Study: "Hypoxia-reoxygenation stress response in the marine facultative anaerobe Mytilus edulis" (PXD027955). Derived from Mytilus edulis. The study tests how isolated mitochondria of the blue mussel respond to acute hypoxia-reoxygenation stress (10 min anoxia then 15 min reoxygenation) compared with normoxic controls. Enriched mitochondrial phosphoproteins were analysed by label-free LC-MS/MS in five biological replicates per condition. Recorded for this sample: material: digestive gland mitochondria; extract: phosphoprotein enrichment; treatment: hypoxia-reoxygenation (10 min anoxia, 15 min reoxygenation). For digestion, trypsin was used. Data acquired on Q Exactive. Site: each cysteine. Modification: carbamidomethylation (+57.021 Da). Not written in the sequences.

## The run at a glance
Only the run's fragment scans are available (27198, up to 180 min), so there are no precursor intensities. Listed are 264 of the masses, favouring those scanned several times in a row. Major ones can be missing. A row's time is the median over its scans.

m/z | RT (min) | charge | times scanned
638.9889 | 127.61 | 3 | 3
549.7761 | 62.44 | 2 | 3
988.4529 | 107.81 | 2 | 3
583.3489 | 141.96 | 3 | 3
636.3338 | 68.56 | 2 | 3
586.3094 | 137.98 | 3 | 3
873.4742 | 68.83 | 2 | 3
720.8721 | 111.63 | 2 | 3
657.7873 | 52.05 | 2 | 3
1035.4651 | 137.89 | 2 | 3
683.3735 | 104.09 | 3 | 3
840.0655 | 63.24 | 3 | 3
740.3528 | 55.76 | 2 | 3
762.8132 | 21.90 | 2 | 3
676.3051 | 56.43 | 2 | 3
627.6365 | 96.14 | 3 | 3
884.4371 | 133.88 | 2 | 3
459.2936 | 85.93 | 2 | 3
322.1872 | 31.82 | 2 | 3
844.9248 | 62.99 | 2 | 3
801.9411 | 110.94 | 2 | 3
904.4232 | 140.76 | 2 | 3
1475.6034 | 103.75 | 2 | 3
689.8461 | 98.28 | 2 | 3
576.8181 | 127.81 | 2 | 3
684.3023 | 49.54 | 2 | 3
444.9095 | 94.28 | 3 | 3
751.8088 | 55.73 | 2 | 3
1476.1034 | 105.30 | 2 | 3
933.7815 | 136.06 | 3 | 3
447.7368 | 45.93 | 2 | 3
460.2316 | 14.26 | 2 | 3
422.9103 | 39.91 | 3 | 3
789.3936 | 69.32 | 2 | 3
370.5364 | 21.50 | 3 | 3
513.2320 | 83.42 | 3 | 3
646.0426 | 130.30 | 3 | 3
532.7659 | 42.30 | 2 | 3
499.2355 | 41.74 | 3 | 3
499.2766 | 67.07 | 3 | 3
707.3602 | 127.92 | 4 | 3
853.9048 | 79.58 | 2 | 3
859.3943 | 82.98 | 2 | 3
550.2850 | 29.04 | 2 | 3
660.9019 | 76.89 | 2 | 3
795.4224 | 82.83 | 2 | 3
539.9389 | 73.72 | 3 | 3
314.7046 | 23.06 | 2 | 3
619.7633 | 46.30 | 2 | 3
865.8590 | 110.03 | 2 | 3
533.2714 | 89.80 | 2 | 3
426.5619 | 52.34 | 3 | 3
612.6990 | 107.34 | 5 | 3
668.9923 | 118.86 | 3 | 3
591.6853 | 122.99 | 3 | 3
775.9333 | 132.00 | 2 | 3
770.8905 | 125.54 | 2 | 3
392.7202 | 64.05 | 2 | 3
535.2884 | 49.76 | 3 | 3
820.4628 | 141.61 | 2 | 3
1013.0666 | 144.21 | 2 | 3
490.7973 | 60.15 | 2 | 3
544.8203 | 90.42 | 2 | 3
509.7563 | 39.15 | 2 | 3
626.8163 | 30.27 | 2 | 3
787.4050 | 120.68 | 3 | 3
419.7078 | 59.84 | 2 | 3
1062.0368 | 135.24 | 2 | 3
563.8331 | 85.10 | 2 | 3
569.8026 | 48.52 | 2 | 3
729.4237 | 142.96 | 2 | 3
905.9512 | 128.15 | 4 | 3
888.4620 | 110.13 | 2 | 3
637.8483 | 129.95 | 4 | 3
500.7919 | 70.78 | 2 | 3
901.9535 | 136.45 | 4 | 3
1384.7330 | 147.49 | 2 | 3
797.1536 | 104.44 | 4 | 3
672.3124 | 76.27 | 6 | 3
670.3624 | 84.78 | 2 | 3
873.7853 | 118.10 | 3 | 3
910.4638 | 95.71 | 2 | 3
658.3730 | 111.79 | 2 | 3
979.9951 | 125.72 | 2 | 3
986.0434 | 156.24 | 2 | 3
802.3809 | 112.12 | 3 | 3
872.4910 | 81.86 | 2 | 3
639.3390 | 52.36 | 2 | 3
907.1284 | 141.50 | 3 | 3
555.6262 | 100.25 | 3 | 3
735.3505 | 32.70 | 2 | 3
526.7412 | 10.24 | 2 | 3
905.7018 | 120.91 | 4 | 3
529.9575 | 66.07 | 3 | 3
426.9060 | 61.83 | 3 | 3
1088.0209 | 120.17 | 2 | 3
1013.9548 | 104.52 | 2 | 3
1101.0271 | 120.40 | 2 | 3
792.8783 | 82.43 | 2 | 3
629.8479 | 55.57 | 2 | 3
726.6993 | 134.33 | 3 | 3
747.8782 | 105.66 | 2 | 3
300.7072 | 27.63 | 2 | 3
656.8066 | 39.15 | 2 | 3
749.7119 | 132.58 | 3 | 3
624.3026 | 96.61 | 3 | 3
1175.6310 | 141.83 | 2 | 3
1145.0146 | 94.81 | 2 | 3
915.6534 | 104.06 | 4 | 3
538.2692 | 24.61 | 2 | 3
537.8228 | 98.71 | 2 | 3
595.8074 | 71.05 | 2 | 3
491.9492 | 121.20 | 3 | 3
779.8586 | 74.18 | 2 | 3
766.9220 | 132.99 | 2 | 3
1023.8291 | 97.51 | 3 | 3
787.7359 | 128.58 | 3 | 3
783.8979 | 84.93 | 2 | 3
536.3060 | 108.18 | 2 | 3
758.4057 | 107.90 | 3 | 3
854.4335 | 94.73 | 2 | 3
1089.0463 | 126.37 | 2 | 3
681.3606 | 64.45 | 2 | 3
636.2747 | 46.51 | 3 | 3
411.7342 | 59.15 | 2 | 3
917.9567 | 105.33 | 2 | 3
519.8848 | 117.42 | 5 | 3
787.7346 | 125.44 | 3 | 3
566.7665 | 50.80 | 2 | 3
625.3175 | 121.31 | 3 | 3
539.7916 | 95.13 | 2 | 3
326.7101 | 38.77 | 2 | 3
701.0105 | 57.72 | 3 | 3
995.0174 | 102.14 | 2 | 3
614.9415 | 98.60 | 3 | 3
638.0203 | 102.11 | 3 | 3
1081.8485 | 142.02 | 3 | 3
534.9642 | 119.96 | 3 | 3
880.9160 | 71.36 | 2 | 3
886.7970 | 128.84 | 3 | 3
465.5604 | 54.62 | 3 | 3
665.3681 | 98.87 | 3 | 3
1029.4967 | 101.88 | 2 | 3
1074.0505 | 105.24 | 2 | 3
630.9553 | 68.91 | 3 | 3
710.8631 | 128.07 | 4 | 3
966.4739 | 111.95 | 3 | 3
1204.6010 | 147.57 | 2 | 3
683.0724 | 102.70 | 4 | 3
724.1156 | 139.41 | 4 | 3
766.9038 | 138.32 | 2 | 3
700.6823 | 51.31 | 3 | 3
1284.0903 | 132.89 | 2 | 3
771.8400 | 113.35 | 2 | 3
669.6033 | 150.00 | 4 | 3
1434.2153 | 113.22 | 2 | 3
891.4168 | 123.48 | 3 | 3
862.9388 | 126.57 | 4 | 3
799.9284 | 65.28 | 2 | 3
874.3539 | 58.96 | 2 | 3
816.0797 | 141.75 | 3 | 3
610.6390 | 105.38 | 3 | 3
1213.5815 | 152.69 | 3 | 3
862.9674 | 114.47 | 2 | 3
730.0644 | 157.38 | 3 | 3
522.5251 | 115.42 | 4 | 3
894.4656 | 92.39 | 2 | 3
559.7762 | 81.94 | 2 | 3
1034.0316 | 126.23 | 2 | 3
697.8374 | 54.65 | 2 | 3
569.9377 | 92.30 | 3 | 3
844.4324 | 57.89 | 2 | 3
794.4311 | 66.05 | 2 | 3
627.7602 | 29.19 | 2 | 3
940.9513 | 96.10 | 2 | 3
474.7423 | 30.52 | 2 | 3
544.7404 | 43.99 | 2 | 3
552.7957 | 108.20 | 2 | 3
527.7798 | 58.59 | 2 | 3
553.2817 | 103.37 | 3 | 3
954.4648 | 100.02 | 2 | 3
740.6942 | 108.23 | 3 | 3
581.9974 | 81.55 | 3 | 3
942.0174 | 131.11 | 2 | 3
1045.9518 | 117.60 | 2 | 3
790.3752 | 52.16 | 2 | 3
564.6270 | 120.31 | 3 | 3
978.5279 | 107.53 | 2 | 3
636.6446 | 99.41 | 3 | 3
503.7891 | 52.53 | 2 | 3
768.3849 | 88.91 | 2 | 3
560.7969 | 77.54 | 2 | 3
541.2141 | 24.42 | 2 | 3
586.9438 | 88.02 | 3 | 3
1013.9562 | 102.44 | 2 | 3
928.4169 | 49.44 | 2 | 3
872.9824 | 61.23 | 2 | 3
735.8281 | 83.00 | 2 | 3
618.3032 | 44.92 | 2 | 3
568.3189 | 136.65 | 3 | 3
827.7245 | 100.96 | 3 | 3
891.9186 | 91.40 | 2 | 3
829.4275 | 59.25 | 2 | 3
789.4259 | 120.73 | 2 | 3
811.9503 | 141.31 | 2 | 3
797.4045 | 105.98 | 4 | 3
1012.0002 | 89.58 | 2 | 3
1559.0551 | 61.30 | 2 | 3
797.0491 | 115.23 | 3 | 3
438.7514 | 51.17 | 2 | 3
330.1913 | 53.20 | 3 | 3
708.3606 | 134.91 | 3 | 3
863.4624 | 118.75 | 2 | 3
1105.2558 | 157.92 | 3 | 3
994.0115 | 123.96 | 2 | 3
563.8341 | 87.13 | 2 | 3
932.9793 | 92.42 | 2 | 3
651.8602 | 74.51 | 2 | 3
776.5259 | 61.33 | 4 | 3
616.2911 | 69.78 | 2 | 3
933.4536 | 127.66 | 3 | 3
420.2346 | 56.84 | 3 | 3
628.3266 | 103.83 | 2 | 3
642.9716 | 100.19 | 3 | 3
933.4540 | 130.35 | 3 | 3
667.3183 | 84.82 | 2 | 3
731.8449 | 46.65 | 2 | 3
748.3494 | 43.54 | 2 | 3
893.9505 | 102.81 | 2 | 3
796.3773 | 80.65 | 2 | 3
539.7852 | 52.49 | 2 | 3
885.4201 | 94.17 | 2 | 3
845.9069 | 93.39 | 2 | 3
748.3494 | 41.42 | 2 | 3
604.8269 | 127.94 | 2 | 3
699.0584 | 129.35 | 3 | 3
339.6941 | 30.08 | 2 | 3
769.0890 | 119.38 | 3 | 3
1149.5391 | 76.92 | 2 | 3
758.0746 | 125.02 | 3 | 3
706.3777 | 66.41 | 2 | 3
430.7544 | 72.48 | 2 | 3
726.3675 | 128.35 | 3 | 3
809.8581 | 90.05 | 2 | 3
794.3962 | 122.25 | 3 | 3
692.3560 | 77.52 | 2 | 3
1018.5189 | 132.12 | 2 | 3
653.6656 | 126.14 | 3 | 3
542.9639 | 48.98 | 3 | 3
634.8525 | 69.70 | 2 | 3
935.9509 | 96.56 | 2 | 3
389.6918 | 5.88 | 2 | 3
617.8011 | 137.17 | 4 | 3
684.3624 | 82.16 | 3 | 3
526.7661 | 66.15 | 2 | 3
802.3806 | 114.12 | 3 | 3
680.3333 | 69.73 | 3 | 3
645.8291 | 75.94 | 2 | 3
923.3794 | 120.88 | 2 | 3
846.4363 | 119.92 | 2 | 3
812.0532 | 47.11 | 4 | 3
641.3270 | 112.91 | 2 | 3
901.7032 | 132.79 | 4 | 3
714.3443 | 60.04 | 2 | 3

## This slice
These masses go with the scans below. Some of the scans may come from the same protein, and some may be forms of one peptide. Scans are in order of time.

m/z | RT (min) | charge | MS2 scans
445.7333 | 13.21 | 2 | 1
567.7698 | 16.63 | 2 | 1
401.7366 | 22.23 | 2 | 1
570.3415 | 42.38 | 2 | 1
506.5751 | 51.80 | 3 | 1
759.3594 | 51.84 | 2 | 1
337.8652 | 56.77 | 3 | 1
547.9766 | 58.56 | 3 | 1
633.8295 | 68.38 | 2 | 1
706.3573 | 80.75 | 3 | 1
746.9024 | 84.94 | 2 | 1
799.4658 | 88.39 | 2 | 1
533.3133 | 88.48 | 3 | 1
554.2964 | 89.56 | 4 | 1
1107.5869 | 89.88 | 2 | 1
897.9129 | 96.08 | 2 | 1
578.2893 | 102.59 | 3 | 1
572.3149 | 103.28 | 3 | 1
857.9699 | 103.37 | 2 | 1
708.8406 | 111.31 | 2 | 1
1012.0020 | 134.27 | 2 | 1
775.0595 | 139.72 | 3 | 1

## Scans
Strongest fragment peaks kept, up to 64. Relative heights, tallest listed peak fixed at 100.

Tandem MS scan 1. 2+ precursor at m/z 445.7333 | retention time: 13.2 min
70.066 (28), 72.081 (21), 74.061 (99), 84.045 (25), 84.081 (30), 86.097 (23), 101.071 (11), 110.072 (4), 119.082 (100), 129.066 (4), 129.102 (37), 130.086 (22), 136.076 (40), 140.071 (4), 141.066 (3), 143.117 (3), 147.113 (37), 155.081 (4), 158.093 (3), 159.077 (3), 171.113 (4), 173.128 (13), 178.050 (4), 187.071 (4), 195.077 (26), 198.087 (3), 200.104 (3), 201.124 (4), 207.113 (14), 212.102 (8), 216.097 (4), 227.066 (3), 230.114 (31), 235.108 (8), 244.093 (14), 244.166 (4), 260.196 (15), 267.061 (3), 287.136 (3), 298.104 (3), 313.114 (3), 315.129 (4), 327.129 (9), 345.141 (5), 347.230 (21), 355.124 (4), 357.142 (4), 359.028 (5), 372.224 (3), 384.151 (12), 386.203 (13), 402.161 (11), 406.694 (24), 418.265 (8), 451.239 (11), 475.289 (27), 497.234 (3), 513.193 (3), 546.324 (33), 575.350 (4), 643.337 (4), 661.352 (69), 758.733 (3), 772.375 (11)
Matches:
1. TQDAGASIK 99%
Explained peaks: 147.113 y1 +K, 260.196 y2 +I, 347.230 y3 +S, 418.265 y4 +A, 475.289 y5 +G, 546.324 y6 +A, 661.352 y7 +D, 230.114 b2 +TQ, 345.141 b3 +D, 129.102 y1-H2O, 130.086 y1-NH3, 201.124 y4-NH3++, 643.337 y7-H2O, 386.203 y8-H2O++, 212.102 b2-H2O, 327.129 b3-H2O, 74.061 a1, 129.066 internal AG, 141.066 internal AS-H2O, 159.077 internal AS, 187.071 internal DA, 198.087 internal GAS-H2O, 200.104 internal AGA, 216.097 internal GAS, 244.093 internal QD, 287.136 internal AGAS, 315.129 internal QDA, 84.045 imm(Q-NH3), 84.081 imm(K-NH3), 86.097 imm(L/I), 101.071 imm(Q)

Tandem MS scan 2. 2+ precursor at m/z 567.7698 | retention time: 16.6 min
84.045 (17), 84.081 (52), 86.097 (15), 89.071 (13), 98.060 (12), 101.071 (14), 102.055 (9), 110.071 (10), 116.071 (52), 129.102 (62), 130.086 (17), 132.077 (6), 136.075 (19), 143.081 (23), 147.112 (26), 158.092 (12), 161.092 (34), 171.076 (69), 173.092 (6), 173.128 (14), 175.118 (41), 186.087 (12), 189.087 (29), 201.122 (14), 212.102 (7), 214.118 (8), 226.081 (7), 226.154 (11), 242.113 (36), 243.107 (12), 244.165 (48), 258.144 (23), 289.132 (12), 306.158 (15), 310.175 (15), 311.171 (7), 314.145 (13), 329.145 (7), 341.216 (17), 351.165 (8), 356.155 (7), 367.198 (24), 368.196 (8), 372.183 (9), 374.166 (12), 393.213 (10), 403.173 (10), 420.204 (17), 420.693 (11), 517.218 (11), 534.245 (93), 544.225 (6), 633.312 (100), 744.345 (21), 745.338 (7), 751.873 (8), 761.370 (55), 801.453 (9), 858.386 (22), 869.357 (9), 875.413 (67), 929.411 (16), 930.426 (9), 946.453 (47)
Matches:
1. STANQVNNMR 99%
Explained peaks: 175.118 y1 +R, 306.158 y2 +M, 420.204 y3 +N, 534.245 y4 +N, 633.312 y5 +V, 761.370 y6 +Q, 875.413 y7 +N, 946.453 y8 +A, 189.087 b2 +ST, 374.166 b4 +AN, 158.092 y1-NH3, 289.132 y2-NH3, 403.173 y3-NH3, 517.218 y4-NH3, 744.345 y6-NH3, 858.386 y7-NH3, 171.076 b2-H2O, 242.113 b3-H2O, 356.155 b4-H2O, 161.092 a2, 173.092 internal TA, 186.087 internal AN, 214.118 internal VN, 243.107 internal NQ, 314.145 internal ANQ, 84.045 imm(Q-NH3), 101.071 imm(Q)

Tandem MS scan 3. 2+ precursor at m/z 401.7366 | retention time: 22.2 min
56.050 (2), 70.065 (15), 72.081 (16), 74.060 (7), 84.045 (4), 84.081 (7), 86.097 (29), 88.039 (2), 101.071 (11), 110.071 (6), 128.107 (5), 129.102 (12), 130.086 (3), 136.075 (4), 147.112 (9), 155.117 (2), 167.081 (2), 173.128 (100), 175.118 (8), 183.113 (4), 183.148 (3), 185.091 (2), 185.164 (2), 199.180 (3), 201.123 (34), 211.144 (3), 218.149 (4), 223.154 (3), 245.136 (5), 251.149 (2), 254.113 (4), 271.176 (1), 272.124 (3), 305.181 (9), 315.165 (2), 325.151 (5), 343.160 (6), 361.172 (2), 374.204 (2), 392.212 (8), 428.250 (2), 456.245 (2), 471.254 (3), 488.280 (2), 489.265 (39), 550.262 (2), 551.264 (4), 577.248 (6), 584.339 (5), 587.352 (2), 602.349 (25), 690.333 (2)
Matches:
1. TVLPSSAK 99%
Explained peaks: 147.112 y1 +K, 218.149 y2 +A, 305.181 y3 +S, 392.212 y4 +S, 489.265 y5 +P, 245.136 y5++, 602.349 y6 +L, 201.123 b2 +TV, 129.102 y1-H2O, 130.086 y1-NH3, 374.204 y4-H2O, 471.254 y5-H2O, 584.339 y6-H2O, 183.113 b2-H2O, 74.060 a1, 173.128 a2, 167.081 internal PS-H2O, 183.148 internal LP-CO, 185.091 internal PS, 211.144 internal LP, 254.113 internal PSS-H2O, 272.124 internal PSS, 343.160 internal PSSA, 70.065 imm(P), 72.081 imm(V), 84.081 imm(K-NH3), 86.097 imm(L/I)

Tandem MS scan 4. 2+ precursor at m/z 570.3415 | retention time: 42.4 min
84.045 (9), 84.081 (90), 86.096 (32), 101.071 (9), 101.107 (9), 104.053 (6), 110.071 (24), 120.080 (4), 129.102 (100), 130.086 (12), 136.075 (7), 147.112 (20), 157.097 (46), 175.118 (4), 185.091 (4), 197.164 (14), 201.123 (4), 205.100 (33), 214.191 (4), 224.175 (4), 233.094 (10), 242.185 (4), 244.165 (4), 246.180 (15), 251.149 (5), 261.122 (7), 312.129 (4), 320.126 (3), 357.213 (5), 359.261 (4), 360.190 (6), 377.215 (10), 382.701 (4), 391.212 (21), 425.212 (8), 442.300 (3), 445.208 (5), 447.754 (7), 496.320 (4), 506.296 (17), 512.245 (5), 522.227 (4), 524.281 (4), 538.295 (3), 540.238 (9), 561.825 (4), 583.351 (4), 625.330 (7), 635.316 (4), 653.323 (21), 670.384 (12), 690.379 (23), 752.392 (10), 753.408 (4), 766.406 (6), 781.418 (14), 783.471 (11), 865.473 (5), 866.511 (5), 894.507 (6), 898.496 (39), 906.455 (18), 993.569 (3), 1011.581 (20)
Matches:
1. KIDISSHLVK 99%
Explained peaks: 147.112 y1 +K, 246.180 y2 +V, 359.261 y3 +L, 496.320 y4 +H, 583.351 y5 +S, 670.384 y6 +S, 783.471 y7 +I, 898.496 y8 +D, 1011.581 y9 +I, 506.296 y9++, 242.185 b2 +KI, 357.213 b3 +D, 781.418 b7, 391.212 b7++, 894.507 b8 +L, 447.754 b8++, 993.569 b9 +V, 129.102 y1-H2O, 130.086 y1-NH3, 224.175 b2-H2O, 382.701 b7-NH3++, 101.107 a1, 214.191 a2, 866.511 a8, 561.825 prec-NH3++, 312.129 internal SSH, 425.212 internal ISSH, 84.081 imm(K-NH3), 86.096 imm(L/I), 110.071 imm(H)

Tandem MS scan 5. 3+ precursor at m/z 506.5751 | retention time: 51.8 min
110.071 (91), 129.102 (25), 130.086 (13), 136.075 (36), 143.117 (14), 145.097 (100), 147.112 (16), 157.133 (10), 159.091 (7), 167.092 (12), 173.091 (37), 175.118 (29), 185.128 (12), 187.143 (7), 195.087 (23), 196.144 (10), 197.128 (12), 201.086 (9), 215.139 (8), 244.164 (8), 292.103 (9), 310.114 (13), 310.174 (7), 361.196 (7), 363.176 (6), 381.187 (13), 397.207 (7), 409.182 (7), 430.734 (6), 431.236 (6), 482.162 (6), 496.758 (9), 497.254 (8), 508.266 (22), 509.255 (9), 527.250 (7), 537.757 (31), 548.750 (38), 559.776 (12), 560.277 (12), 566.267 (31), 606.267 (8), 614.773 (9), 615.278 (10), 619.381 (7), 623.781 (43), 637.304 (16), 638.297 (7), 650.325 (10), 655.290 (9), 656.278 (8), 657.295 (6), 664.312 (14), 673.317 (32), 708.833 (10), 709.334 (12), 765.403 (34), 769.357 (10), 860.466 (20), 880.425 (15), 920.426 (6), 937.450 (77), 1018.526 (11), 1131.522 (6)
Matches:
1. TAVDGHGDKEFWR 99%
Explained peaks: 175.118 y1 +R, 361.196 y2 +W, 508.266 y3 +F, 637.304 y4 +E, 765.403 y5 +K, 880.425 y6 +D, 937.450 y7 +G, 537.757 y8++ +H, 1131.522 y9 +G, 566.267 y9++, 623.781 y10++ +D, 673.317 y11++ +V, 708.833 y12++ +A, 173.091 b2 +TA, 920.426 y7-NH3, 614.773 y10-H2O++, 664.312 y11-H2O++, 145.097 a2, 244.164 a3, 167.092 internal GH-CO, 195.087 internal GH, 310.114 internal DGH, 409.182 internal VDGH, 110.071 imm(H), 159.091 imm(W), 615.278 y10-H2O++ M+1, 709.334 y12++ M+1

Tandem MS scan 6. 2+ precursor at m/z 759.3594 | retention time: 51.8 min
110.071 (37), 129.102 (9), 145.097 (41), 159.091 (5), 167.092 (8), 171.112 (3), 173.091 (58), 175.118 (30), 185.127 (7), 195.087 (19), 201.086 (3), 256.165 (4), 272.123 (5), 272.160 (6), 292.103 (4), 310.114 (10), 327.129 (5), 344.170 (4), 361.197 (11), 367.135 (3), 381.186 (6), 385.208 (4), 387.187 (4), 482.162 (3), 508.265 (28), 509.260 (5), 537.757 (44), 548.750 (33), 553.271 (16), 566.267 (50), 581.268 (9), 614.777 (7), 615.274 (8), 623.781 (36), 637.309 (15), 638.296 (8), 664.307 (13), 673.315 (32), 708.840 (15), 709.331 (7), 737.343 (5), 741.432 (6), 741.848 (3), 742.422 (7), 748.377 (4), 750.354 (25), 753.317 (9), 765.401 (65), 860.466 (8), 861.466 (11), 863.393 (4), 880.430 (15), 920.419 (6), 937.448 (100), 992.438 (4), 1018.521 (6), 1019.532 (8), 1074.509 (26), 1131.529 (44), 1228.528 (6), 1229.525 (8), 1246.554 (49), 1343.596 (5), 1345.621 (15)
Same neutral mass as scan 5, at another charge and at about the same time. Shared peaks include that scan's y6, y7, y8++, y9, y9++, y10++, y11++ and y12++.
Matches:
1. TAVDGHGDKEFWR 99%
Explained peaks: 175.118 y1 +R, 361.197 y2 +W, 508.265 y3 +F, 637.309 y4 +E, 765.401 y5 +K, 880.430 y6 +D, 937.448 y7 +G, 1074.509 y8 +H, 537.757 y8++, 1131.529 y9 +G, 566.267 y9++, 1246.554 y10 +D, 623.781 y10++, 1345.621 y11 +V, 673.315 y11++, 708.840 y12++ +A, 173.091 b2 +TA, 272.160 b3 +V, 387.187 b4 +D, 581.268 b6 +GH, 753.317 b8 +GD, 1343.596 b12, 344.170 y2-NH3, 748.377 y5-NH3, 920.419 y7-NH3, 1229.525 y10-NH3, 614.777 y10-H2O++, 615.274 y10-NH3++, 664.307 y11-H2O++, 863.393 b9-H2O, 992.438 b10-H2O, 145.097 a2, 553.271 a6, 750.354 prec-H2O++, 167.092 internal GH-CO, 171.112 internal AV, 195.087 internal GH, 272.123 internal VDG, 310.114 internal DGH, 367.135 internal DGHG, 110.071 imm(H), 159.091 imm(W)

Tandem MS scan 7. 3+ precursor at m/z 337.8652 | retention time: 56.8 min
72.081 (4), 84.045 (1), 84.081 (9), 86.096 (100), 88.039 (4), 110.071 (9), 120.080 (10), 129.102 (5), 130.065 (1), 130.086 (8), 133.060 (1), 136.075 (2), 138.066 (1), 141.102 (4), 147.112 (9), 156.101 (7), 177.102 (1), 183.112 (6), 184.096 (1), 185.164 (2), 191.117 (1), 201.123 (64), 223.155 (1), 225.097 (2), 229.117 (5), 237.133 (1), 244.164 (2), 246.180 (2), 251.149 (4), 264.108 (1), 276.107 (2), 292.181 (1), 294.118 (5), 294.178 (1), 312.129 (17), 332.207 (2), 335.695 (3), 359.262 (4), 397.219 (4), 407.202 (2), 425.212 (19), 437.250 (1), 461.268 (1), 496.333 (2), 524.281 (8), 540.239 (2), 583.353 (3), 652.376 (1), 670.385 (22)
Against scan 4, this peptide measures about 128.09 Da lighter. Recurring here: that scan's y1, y2, y3, y5 and y6. Shifted by that mass: that scan's b3 to 229.117 (b2 here).
Matches:
1. IDISSHLVK 99%
Explained peaks: 147.112 y1 +K, 246.180 y2 +V, 359.262 y3 +L, 583.353 y5 +SH, 292.181 y5++, 670.385 y6 +S, 335.695 y6++, 229.117 b2 +ID, 129.102 y1-H2O, 130.086 y1-NH3, 652.376 y6-H2O, 201.123 a2, 223.155 internal HL-CO, 225.097 internal SH, 251.149 internal HL, 294.118 internal SSH-H2O, 312.129 internal SSH, 425.212 internal ISSH, 437.250 internal SHLV, 72.081 imm(V), 84.081 imm(K-NH3), 86.096 imm(L/I), 88.039 imm(D), 110.071 imm(H)

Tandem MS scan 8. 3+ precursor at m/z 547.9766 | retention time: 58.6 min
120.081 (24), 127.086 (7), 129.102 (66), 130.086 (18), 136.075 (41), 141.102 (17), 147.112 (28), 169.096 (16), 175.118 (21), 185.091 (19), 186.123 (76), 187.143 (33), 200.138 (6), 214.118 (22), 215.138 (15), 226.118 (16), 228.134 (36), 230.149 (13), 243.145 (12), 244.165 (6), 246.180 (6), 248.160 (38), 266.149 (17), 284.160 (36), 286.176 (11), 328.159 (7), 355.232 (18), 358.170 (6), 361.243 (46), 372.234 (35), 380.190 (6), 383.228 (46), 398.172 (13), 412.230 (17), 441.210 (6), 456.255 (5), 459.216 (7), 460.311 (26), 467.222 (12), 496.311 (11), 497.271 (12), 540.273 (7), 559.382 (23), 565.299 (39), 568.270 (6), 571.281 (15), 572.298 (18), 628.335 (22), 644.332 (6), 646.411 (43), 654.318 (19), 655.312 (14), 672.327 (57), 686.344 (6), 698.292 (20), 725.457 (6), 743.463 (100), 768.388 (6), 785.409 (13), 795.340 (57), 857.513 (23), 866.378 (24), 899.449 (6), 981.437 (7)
Matches:
1. NVNKDTINPSVVITK 99%
Explained peaks: 147.112 y1 +K, 248.160 y2 +T, 361.243 y3 +I, 460.311 y4 +V, 559.382 y5 +V, 646.411 y6 +S, 743.463 y7 +P, 372.234 y7++, 857.513 y8 +N, 214.118 b2 +NV, 328.159 b3 +N, 456.255 b4 +K, 571.281 b5 +D, 672.327 b6 +T, 785.409 b7 +I, 899.449 b8 +N, 129.102 y1-H2O, 130.086 y1-NH3, 230.149 y2-H2O, 725.457 y7-H2O, 654.318 b6-H2O, 768.388 b7-NH3, 186.123 a2, 644.332 a6, 185.091 internal PS, 187.143 internal TI-CO, 200.138 internal IN-CO, 215.138 internal TI, 228.134 internal IN, 243.145 internal NK, 266.149 internal PSV-H2O, 284.160 internal PSV, 286.176 internal SVV, 358.170 internal NKD, 383.228 internal PSVV, 459.216 internal NKDT, 496.311 internal PSVVI

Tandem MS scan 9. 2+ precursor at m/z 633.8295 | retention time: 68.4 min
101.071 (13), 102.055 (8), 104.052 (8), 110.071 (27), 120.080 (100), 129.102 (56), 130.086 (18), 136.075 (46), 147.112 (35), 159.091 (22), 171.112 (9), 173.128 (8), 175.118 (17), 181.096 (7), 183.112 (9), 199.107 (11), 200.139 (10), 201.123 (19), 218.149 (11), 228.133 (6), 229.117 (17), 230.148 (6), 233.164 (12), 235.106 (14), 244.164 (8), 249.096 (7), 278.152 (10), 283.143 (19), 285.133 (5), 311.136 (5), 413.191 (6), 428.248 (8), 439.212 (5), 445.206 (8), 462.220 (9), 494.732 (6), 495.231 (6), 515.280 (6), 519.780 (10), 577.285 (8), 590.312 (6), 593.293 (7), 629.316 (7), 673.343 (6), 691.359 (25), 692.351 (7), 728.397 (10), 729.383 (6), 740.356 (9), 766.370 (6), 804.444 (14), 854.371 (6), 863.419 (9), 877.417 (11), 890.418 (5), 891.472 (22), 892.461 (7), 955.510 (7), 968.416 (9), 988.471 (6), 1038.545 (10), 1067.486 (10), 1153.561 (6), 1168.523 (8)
Matches:
1. LDFSITKDEAK 99%
Explained peaks: 147.112 y1 +K, 218.149 y2 +A, 462.220 y4 +DE, 590.312 y5 +K, 691.359 y6 +T, 804.444 y7 +I, 891.472 y8 +S, 1038.545 y9 +F, 519.780 y9++, 1153.561 y10 +D, 577.285 y10++, 229.117 b2 +LD, 129.102 y1-H2O, 130.086 y1-NH3, 200.139 y2-H2O, 673.343 y6-H2O, 445.206 b4-H2O, 201.123 a2, 102.055 imm(E), 120.080 imm(F)

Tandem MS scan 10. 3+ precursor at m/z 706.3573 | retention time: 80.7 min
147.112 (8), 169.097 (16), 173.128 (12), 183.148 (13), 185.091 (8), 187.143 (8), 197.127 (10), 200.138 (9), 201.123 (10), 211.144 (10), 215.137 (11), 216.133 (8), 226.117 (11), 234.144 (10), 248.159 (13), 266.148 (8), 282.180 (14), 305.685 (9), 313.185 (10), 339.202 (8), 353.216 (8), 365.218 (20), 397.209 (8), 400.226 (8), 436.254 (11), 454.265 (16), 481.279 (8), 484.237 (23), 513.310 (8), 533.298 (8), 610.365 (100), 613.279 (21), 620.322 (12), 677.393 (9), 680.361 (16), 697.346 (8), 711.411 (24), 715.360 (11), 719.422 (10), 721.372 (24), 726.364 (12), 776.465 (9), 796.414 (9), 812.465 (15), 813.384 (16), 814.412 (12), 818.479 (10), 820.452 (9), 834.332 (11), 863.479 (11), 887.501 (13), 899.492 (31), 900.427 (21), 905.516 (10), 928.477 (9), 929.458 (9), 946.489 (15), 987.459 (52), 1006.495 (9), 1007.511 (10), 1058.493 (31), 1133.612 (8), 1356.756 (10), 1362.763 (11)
Matches:
1. ITSQTTTVNLASSSIESYSK 99%
Explained peaks: 147.112 y1 +K, 234.144 y2 +S, 397.209 y3 +Y, 484.237 y4 +S, 613.279 y5 +E, 726.364 y6 +I, 900.427 y8 +SS, 987.459 y9 +S, 1058.493 y10 +A, 215.137 b2 +IT, 216.133 y2-H2O, 197.127 b2-H2O, 715.360 b7-H2O, 928.477 b9-H2O, 929.458 b9-NH3, 187.143 a2

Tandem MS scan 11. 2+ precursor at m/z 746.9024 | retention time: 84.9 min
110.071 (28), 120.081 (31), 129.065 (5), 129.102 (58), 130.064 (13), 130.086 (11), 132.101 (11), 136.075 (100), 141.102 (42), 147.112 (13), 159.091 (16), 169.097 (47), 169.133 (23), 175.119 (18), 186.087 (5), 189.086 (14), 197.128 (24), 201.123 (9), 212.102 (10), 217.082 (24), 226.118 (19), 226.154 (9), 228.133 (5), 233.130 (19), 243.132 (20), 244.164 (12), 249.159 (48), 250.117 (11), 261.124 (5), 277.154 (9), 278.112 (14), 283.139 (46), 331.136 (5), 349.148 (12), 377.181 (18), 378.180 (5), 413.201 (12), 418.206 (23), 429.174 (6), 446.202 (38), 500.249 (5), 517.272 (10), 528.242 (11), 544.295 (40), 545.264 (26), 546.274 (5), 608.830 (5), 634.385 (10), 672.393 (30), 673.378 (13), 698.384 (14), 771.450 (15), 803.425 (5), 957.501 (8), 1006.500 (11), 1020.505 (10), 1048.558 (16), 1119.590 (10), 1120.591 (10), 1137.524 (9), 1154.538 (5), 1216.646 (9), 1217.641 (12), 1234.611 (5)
Matches:
1. LYPANYVKPVSEL 99%
Explained peaks: 132.101 y1 +L, 544.295 y5, 672.393 y6 +K, 771.450 y7 +V, 1048.558 y9 +NY, 1119.590 y10 +A, 1216.646 y11 +P, 608.830 y11++, 277.154 b2 +LY, 243.132 y2-H2O, 249.159 a2, 283.139 internal PAN, 349.148 internal ANY, 377.181 internal NYV, 413.201 internal PVSE, 446.202 internal YPAN, 136.075 imm(Y), 1120.591 y10 M+1, 1217.641 y11 M+1

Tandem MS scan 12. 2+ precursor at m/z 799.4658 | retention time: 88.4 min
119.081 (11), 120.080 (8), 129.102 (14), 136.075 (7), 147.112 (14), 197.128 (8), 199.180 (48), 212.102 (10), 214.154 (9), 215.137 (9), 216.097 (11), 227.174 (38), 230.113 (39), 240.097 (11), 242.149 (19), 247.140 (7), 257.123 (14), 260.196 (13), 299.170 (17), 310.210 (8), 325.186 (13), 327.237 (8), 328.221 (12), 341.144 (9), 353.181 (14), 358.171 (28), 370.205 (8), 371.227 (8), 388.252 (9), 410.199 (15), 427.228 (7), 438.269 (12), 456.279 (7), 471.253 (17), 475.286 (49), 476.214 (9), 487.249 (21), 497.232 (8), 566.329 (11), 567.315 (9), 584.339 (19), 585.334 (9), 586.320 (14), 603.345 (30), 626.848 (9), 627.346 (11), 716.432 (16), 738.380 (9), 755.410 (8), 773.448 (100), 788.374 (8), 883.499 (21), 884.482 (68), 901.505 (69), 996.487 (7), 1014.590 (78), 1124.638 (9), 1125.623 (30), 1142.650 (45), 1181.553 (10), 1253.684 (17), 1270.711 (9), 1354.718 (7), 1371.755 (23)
Matches:
1. LLTQQIQGLQSQLK 99%
Explained peaks: 147.112 y1 +K, 260.196 y2 +L, 388.252 y3 +Q, 475.286 y4 +S, 603.345 y5 +Q, 716.432 y6 +L, 773.448 y7 +G, 901.505 y8 +Q, 1014.590 y9 +I, 1142.650 y10 +Q, 1270.711 y11 +Q, 1371.755 y12 +T, 227.174 b2 +LL, 328.221 b3 +T, 456.279 b4 +Q, 584.339 b5 +Q, 129.102 y1-H2O, 371.227 y3-NH3, 585.334 y5-H2O, 586.320 y5-NH3, 883.499 y8-H2O, 884.482 y8-NH3, 1124.638 y10-H2O, 1125.623 y10-NH3, 1253.684 y11-NH3, 626.848 y11-H2O++, 627.346 y11-NH3++, 1354.718 y12-NH3, 310.210 b3-H2O, 438.269 b4-H2O, 566.329 b5-H2O, 567.315 b5-NH3, 199.180 a2, 197.128 internal LT-H2O, 212.102 internal TQ-H2O, 214.154 internal QI-CO, 215.137 internal LT, 216.097 internal QS, 230.113 internal TQ, 242.149 internal QI, 257.123 internal QQ, 299.170 internal IQG, 358.171 internal TQQ, 370.205 internal QQI, 427.228 internal QIQG, 471.253 internal LTQQ

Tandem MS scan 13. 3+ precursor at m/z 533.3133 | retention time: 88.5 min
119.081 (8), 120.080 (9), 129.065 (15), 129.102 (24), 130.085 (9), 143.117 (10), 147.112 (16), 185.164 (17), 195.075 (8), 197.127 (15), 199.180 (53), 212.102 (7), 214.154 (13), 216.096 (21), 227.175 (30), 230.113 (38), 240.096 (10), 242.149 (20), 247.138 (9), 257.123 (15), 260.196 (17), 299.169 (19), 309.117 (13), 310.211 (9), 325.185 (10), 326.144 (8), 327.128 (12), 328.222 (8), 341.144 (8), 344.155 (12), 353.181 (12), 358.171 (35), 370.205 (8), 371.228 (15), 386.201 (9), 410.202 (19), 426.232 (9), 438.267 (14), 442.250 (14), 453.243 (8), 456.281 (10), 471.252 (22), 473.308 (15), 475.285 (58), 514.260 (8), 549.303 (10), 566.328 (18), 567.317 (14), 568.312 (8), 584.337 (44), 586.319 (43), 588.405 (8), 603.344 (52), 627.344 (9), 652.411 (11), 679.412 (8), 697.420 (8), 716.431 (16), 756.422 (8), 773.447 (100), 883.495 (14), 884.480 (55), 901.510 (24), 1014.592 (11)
Same neutral mass as scan 12, in a different charge state and at about the same time. The peaks in common include scan 12's y1, y2, y4, y5, y6, y7, y8 and y9.
Matches:
1. LLTQQIQGLQSQLK 99%
Explained peaks: 147.112 y1 +K, 260.196 y2 +L, 475.285 y4 +SQ, 603.344 y5 +Q, 716.431 y6 +L, 773.447 y7 +G, 901.510 y8 +Q, 1014.592 y9 +I, 227.175 b2 +LL, 328.222 b3 +T, 456.281 b4 +Q, 584.337 b5 +Q, 697.420 b6 +I, 129.102 y1-H2O, 130.085 y1-NH3, 371.228 y3-NH3, 586.319 y5-NH3, 756.422 y7-NH3, 883.495 y8-H2O, 884.480 y8-NH3, 442.250 y8-H2O++, 627.344 y11-NH3++, 310.211 b3-H2O, 438.267 b4-H2O, 566.328 b5-H2O, 567.317 b5-NH3, 679.412 b6-H2O, 199.180 a2, 212.102 internal TQ-H2O, 214.154 internal QI-CO, 216.096 internal QS, 230.113 internal TQ, 242.149 internal QI, 257.123 internal QQ, 299.169 internal IQG, 326.144 internal QSQ-H2O, 344.155 internal QSQ, 358.171 internal TQQ, 370.205 internal QQI, 386.201 internal GLQS, 471.252 internal LTQQ

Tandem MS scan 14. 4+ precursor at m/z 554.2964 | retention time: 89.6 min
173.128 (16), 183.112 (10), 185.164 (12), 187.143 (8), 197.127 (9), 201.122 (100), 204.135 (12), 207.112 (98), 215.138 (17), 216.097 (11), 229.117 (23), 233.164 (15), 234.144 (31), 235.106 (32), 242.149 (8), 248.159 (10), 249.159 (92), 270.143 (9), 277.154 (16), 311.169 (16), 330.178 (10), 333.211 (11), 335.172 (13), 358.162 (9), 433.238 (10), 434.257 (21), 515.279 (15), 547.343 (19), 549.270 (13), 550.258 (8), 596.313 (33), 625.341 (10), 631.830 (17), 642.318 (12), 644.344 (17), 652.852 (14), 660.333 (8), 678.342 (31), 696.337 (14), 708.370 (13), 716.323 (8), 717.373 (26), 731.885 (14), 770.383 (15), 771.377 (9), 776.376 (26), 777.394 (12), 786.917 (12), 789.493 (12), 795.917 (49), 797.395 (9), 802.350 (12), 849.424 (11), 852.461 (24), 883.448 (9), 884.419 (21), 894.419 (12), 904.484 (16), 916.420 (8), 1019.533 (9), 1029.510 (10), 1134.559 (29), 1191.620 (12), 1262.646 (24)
Matches:
1. YLSFIGASIKDDDNKLTVSK 99%
Explained peaks: 234.144 y2 +SK, 333.211 y3 +V, 434.257 y4 +T, 547.343 y5 +L, 1019.533 y9, 1134.559 y10 +D, 1262.646 y11 +K, 631.830 y11++, 731.885 y13++ +SI, 795.917 y15++ +GA, 852.461 y16++ +I, 277.154 b2 +YL, 786.917 y15-H2O++, 249.159 a2, 216.097 internal GAS, 242.149 internal IGA

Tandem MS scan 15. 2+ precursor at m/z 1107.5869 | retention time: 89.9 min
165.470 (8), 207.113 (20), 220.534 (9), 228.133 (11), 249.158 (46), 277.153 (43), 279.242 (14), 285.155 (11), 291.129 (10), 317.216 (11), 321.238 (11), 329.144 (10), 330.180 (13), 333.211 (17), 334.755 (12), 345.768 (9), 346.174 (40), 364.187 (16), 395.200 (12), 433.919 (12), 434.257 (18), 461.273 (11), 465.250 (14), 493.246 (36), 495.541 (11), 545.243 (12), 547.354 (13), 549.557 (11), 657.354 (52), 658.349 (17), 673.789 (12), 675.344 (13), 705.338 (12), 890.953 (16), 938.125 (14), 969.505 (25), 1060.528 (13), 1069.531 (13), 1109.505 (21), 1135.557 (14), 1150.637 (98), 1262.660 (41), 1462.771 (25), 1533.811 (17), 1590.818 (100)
Same neutral mass as scan 14, in a different charge state and at about the same time. The peaks in common include that scan's b2, y3, y4, y5 and y11.
Matches:
1. YLSFIGASIKDDDNKLTVSK 90%
Explained peaks: 333.211 y3 +VSK, 434.257 y4 +T, 547.354 y5 +L, 1262.660 y11, 1462.771 y13 +SI, 1533.811 y14 +A, 1590.818 y15 +G, 969.505 y18++ +SFI, 277.153 b2 +YL, 364.187 b3 +S, 890.953 b16++, 346.174 b3-H2O, 493.246 b4-H2O, 249.158 a2, 461.273 internal LSFI

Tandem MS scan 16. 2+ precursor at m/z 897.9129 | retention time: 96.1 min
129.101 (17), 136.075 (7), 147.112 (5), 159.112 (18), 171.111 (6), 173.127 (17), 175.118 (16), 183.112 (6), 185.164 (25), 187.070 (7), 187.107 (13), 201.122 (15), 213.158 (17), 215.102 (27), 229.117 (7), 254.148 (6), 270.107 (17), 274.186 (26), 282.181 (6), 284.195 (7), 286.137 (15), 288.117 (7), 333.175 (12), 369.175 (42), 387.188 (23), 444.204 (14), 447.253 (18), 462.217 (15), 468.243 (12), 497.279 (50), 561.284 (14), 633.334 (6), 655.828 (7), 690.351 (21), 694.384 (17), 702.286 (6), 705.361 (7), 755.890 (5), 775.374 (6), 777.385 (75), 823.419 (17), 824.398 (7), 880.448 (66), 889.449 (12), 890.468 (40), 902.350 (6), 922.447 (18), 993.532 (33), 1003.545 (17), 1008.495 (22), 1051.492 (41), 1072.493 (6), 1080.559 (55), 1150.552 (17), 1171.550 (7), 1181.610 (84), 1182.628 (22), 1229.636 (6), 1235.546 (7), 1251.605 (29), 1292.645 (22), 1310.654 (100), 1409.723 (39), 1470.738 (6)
Matches: unidentified
Seems to contain ions of: VDATVETSLGEKYEVR (2+), giving 175.118 y1, 215.102 b2, 274.186 y2, 286.137 b3, 387.188 b4, 694.384 y5, 880.448 y7, 993.532 y8, 1181.610 y10, 1310.654 y11, 1409.723 y12

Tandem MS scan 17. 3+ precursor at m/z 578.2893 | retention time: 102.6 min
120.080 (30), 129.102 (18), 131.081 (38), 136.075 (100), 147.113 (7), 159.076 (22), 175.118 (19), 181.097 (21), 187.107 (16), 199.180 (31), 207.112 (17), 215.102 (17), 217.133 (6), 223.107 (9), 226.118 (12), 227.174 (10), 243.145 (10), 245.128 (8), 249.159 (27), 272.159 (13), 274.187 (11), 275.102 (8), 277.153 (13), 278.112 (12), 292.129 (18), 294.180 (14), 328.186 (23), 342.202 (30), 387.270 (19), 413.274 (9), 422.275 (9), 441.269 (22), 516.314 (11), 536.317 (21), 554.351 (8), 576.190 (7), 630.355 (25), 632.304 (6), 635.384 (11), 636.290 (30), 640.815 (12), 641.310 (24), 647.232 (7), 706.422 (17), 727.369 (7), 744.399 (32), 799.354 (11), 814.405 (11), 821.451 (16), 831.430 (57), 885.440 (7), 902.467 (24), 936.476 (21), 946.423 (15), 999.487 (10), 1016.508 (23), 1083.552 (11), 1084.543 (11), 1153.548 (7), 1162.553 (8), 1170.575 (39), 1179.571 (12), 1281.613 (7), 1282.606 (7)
Matches:
1. SALYQSFDDAVNKFK 99%
Explained peaks: 147.113 y1 +K, 294.180 y2 +F, 422.275 y3 +K, 536.317 y4 +N, 635.384 y5 +V, 706.422 y6 +A, 821.451 y7 +D, 936.476 y8 +D, 1083.552 y9 +F, 1170.575 y10 +S, 159.076 b2 +SA, 272.159 b3 +L, 129.102 y1-H2O, 277.153 y2-NH3, 1153.548 y10-NH3, 1281.613 y11-NH3, 640.815 y11-H2O++, 641.310 y11-NH3++, 814.405 y14-H2O++, 632.304 b6-H2O, 131.081 a2, 120.080 imm(F), 136.075 imm(Y), 1282.606 y11-NH3 M+1

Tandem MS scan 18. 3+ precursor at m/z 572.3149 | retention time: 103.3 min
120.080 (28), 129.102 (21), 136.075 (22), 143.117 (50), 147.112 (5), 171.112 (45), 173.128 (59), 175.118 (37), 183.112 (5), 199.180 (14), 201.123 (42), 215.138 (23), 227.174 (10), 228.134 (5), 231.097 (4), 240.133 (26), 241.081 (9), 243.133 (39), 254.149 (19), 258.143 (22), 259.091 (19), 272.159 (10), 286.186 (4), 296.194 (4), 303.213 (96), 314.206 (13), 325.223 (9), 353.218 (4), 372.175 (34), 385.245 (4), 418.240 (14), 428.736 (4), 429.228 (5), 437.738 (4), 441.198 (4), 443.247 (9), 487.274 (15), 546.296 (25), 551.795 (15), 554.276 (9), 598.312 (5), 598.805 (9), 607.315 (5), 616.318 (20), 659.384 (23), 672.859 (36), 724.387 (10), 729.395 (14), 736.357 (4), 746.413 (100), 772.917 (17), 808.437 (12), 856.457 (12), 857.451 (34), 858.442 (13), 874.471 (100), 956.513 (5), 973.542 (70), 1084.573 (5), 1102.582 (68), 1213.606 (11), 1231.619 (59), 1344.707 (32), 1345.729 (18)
Matches:
1. VASILEEVQSLQDKR 99%
Explained peaks: 175.118 y1 +R, 303.213 y2 +K, 418.240 y3 +D, 546.296 y4 +Q, 659.384 y5 +L, 746.413 y6 +S, 874.471 y7 +Q, 437.738 y7++, 973.542 y8 +V, 487.274 y8++, 1102.582 y9 +E, 551.795 y9++, 1231.619 y10 +E, 616.318 y10++, 1344.707 y11 +L, 672.859 y11++, 729.395 y12++ +I, 772.917 y13++ +S, 808.437 y14++ +A, 171.112 b2 +VA, 258.143 b3 +S, 286.186 y2-NH3, 856.457 y7-H2O, 857.451 y7-NH3, 428.736 y7-H2O++, 429.228 y7-NH3++, 956.513 y8-NH3, 1084.573 y9-H2O, 1213.606 y10-H2O, 607.315 y10-H2O++, 240.133 b3-H2O, 353.218 b4-H2O, 724.387 b7-H2O, 143.117 a2, 173.128 internal SI-CO, 183.112 internal SI-H2O, 199.180 internal IL-CO, 201.123 internal SI, 215.138 internal LE-CO, 227.174 internal IL, 228.134 internal VQ, 231.097 internal EE-CO, 241.081 internal EE-H2O, 243.133 internal LE, 254.149 internal ASI-H2O, 259.091 internal EE, 272.159 internal ASI, 296.194 internal SIL-H2O, 314.206 internal SIL, 372.175 internal LEE, 385.245 internal ASIL, 443.247 internal SILE

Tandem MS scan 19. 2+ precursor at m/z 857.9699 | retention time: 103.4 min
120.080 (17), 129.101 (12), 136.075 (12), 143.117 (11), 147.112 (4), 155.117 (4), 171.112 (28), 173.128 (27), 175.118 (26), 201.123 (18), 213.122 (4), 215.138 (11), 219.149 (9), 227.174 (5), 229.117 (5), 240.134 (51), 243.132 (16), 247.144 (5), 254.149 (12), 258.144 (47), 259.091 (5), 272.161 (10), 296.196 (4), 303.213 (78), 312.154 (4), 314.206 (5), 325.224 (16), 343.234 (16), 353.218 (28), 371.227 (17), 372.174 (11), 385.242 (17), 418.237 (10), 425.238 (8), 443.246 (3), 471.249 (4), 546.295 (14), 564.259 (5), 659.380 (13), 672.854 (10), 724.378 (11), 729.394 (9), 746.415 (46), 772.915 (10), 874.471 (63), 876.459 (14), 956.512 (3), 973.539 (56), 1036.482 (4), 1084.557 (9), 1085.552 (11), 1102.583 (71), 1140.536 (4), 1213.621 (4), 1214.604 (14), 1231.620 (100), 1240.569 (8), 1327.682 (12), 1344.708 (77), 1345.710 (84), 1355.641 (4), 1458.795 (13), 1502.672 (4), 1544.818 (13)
The same neutral mass as scan 18, in a different charge state and at about the same time. The peaks in common include scan 18's y7, y8, y9, y10, y11, y11++, y12++ and y13++.
Matches:
1. VASILEEVQSLQDKR 99%
Explained peaks: 175.118 y1 +R, 303.213 y2 +K, 418.237 y3 +D, 546.295 y4 +Q, 659.380 y5 +L, 746.415 y6 +S, 874.471 y7 +Q, 973.539 y8 +V, 1102.583 y9 +E, 1231.620 y10 +E, 1344.708 y11 +L, 672.854 y11++, 729.394 y12++ +I, 1544.818 y13 +S, 772.915 y13++, 171.112 b2 +VA, 258.144 b3 +S, 371.227 b4 +I, 956.512 y8-NH3, 1085.552 y9-NH3, 1213.621 y10-H2O, 1214.604 y10-NH3, 1327.682 y11-NH3, 240.134 b3-H2O, 353.218 b4-H2O, 724.378 b7-H2O, 143.117 a2, 343.234 a4, 173.128 internal SI-CO, 201.123 internal SI, 215.138 internal LE-CO, 227.174 internal IL, 229.117 internal EV, 243.132 internal LE, 254.149 internal ASI-H2O, 259.091 internal EE, 272.161 internal ASI, 296.196 internal SIL-H2O, 314.206 internal SIL, 372.174 internal LEE, 385.242 internal ASIL, 443.246 internal SILE, 1345.710 y11 M+1

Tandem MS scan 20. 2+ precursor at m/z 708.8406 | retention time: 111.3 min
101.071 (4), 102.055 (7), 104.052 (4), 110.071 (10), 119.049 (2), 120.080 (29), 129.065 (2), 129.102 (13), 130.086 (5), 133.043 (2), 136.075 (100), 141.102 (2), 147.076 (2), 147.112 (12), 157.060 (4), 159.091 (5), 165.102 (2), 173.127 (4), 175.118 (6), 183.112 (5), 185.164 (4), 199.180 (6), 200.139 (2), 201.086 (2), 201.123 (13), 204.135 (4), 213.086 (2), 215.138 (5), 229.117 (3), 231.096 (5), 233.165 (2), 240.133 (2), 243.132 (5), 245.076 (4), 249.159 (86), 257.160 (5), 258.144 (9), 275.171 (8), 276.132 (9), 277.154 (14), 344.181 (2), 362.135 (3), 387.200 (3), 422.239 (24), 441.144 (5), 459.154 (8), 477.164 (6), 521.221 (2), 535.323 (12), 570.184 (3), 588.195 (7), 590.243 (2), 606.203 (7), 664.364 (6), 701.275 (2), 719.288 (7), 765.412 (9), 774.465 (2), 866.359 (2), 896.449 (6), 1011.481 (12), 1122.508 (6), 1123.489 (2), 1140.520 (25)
Matches:
1. YIEDMTEIFQK 99%
Explained peaks: 147.112 y1 +K, 275.171 y2 +Q, 422.239 y3 +F, 535.323 y4 +I, 664.364 y5 +E, 765.412 y6 +T, 896.449 y7 +M, 1011.481 y8 +D, 1140.520 y9 +E, 277.154 b2 +YI, 521.221 b4 +ED, 129.102 y1-H2O, 130.086 y1-NH3, 257.160 y2-H2O, 258.144 y2-NH3, 1122.508 y9-H2O, 1123.489 y9-NH3, 249.159 a2, 213.086 internal TE-H2O, 215.138 internal IE-CO, 231.096 internal TE, 243.132 internal IE, 245.076 internal ED, 276.132 internal FQ, 344.181 internal TEI, 362.135 internal MTE, 477.164 internal EDMT, 101.071 imm(Q), 102.055 imm(E), 104.052 imm(M), 120.080 imm(F), 136.075 imm(Y)

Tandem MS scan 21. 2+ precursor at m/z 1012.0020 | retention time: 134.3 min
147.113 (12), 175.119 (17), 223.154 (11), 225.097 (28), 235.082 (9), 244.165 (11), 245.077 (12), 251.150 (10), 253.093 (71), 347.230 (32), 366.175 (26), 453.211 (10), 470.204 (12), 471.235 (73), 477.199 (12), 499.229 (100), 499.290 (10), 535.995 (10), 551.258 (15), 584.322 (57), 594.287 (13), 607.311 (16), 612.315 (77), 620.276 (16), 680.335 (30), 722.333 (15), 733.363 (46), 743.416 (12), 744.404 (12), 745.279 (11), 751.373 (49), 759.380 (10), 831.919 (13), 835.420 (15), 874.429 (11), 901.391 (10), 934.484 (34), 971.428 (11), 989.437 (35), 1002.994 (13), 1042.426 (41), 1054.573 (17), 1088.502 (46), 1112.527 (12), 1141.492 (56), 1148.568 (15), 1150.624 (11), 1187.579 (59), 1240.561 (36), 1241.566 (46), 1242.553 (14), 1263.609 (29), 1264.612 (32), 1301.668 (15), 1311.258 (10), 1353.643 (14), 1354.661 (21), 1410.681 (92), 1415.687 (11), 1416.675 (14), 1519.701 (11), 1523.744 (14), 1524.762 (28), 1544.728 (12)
Matches:
1. FVDHIFDDVVIDEMTVK as its M+1 isotope 99%
Explained peaks: 147.113 y1 +K, 347.230 y3 +TV, 607.311 y5 +EM, 722.333 y6 +D, 835.420 y7 +I, 934.484 y8 +V, 1148.568 y10 +DV, 1263.609 y11 +D, 1410.681 y12 +F, 1523.744 y13 +I, 499.229 b4, 612.315 b5 +I, 759.380 b6 +F, 989.437 b8 +DD, 1088.502 b9 +V, 1187.579 b10 +V, 594.287 b10++, 1415.687 b12 +ID, 1544.728 b13 +E, 971.428 b8-H2O, 471.235 a4, 584.322 a5, 1002.994 prec-NH3++, 223.154 internal HI-CO, 225.097 internal DH-CO, 245.077 internal DE, 251.150 internal HI, 253.093 internal DH, 366.175 internal DHI, 477.199 internal FDDV, 1264.612 y11 M+1

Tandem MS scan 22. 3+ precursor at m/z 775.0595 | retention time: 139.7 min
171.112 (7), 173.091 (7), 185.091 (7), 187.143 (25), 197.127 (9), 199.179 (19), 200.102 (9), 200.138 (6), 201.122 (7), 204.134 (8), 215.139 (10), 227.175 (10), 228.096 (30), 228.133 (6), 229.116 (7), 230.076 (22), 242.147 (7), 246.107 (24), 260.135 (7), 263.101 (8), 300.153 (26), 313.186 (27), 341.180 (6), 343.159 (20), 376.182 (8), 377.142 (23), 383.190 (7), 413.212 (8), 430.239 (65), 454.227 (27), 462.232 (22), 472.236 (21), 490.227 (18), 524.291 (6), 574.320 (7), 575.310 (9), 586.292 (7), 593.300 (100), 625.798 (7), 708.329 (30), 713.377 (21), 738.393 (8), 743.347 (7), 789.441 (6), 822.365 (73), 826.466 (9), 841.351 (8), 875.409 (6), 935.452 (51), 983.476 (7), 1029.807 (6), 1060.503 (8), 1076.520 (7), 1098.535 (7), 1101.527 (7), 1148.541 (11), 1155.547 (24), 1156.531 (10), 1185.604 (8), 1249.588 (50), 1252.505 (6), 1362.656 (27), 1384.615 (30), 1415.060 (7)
Matches: no reliable match

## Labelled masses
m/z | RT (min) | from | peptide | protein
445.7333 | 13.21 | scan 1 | TQDAGASIK | Dolichyl-diphosphooligosaccharide--protein glycosyltransferase subunit 1 (A0A8S3R481)
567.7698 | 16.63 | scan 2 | STANQVNNMR | PACSIN (A0A8S3SMM5)
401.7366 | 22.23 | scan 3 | TVLPSSAK | Dolichyl-diphosphooligosaccharide--protein glycosyltransferase subunit 1 (A0A8S3R481)
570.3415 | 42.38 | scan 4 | KIDISSHLVK | Dolichyl-diphosphooligosaccharide--protein glycosyltransferase subunit 1 (A0A8S3R481)
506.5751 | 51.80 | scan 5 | TAVDGHGDKEFWR | Dolichyl-diphosphooligosaccharide--protein glycosyltransferase subunit 1 (A0A8S3R481)
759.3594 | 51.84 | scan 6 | TAVDGHGDKEFWR | Dolichyl-diphosphooligosaccharide--protein glycosyltransferase subunit 1 (A0A8S3R481)
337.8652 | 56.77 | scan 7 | IDISSHLVK | Dolichyl-diphosphooligosaccharide--protein glycosyltransferase subunit 1 (A0A8S3R481)
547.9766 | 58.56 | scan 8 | NVNKDTINPSVVITK | Dolichyl-diphosphooligosaccharide--protein glycosyltransferase subunit 1 (A0A8S3R481)
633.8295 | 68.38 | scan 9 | LDFSITKDEAK | Dolichyl-diphosphooligosaccharide--protein glycosyltransferase subunit 1 (A0A8S3R481)
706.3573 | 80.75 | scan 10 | ITSQTTTVNLASSSIESYSK | Dolichyl-diphosphooligosaccharide--protein glycosyltransferase subunit 1 (A0A8S3R481)
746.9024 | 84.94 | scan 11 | LYPANYVKPVSEL | PACSIN (A0A8S3SMM5)
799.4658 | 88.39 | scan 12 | LLTQQIQGLQSQLK | Dolichyl-diphosphooligosaccharide--protein glycosyltransferase subunit 1 (A0A8S3R481)
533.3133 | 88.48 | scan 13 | LLTQQIQGLQSQLK | Dolichyl-diphosphooligosaccharide--protein glycosyltransferase subunit 1 (A0A8S3R481)
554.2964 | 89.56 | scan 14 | YLSFIGASIKDDDNKLTVSK | Dolichyl-diphosphooligosaccharide--protein glycosyltransferase subunit 1 (A0A8S3R481)
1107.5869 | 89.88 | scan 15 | YLSFIGASIKDDDNKLTVSK | Dolichyl-diphosphooligosaccharide--protein glycosyltransferase subunit 1 (A0A8S3R481)
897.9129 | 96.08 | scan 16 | unlabelled | -
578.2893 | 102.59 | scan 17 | SALYQSFDDAVNKFK | Dolichyl-diphosphooligosaccharide--protein glycosyltransferase subunit 1 (A0A8S3R481)
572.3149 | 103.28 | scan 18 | VASILEEVQSLQDKR | Dolichyl-diphosphooligosaccharide--protein glycosyltransferase subunit 1 (A0A8S3R481)
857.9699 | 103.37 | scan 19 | VASILEEVQSLQDKR | Dolichyl-diphosphooligosaccharide--protein glycosyltransferase subunit 1 (A0A8S3R481)
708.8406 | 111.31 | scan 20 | YIEDMTEIFQK | PACSIN (A0A8S3SMM5)
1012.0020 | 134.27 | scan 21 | FVDHIFDDVVIDEMTVK as its M+1 isotope | Dolichyl-diphosphooligosaccharide--protein glycosyltransferase subunit 1 (A0A8S3R481)
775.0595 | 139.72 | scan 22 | unlabelled | -

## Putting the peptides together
- Scans 1, 3, 4, 5, 6, 7, 8, 9, 10, 12, 13, 14, 15, 17, 18, 19 and 21: 13 peptides of Dolichyl-diphosphooligosaccharide--protein glycosyltransferase subunit 1 (MEDL_18296, A0A8S3R481). These scans cover residues 576-590, 594-603, 632-664, 703-722, 805-813, 817-824, 890-906, 994-1004, 1010-1039 and 1060-1073 of its 1088 residues.
- Scans 2, 11 and 20: 3 peptides of PACSIN (MEDL_31775, A0A8S3SMM5). These scans cover residues 157-166, 211-221 and 568-580 of its 580 residues.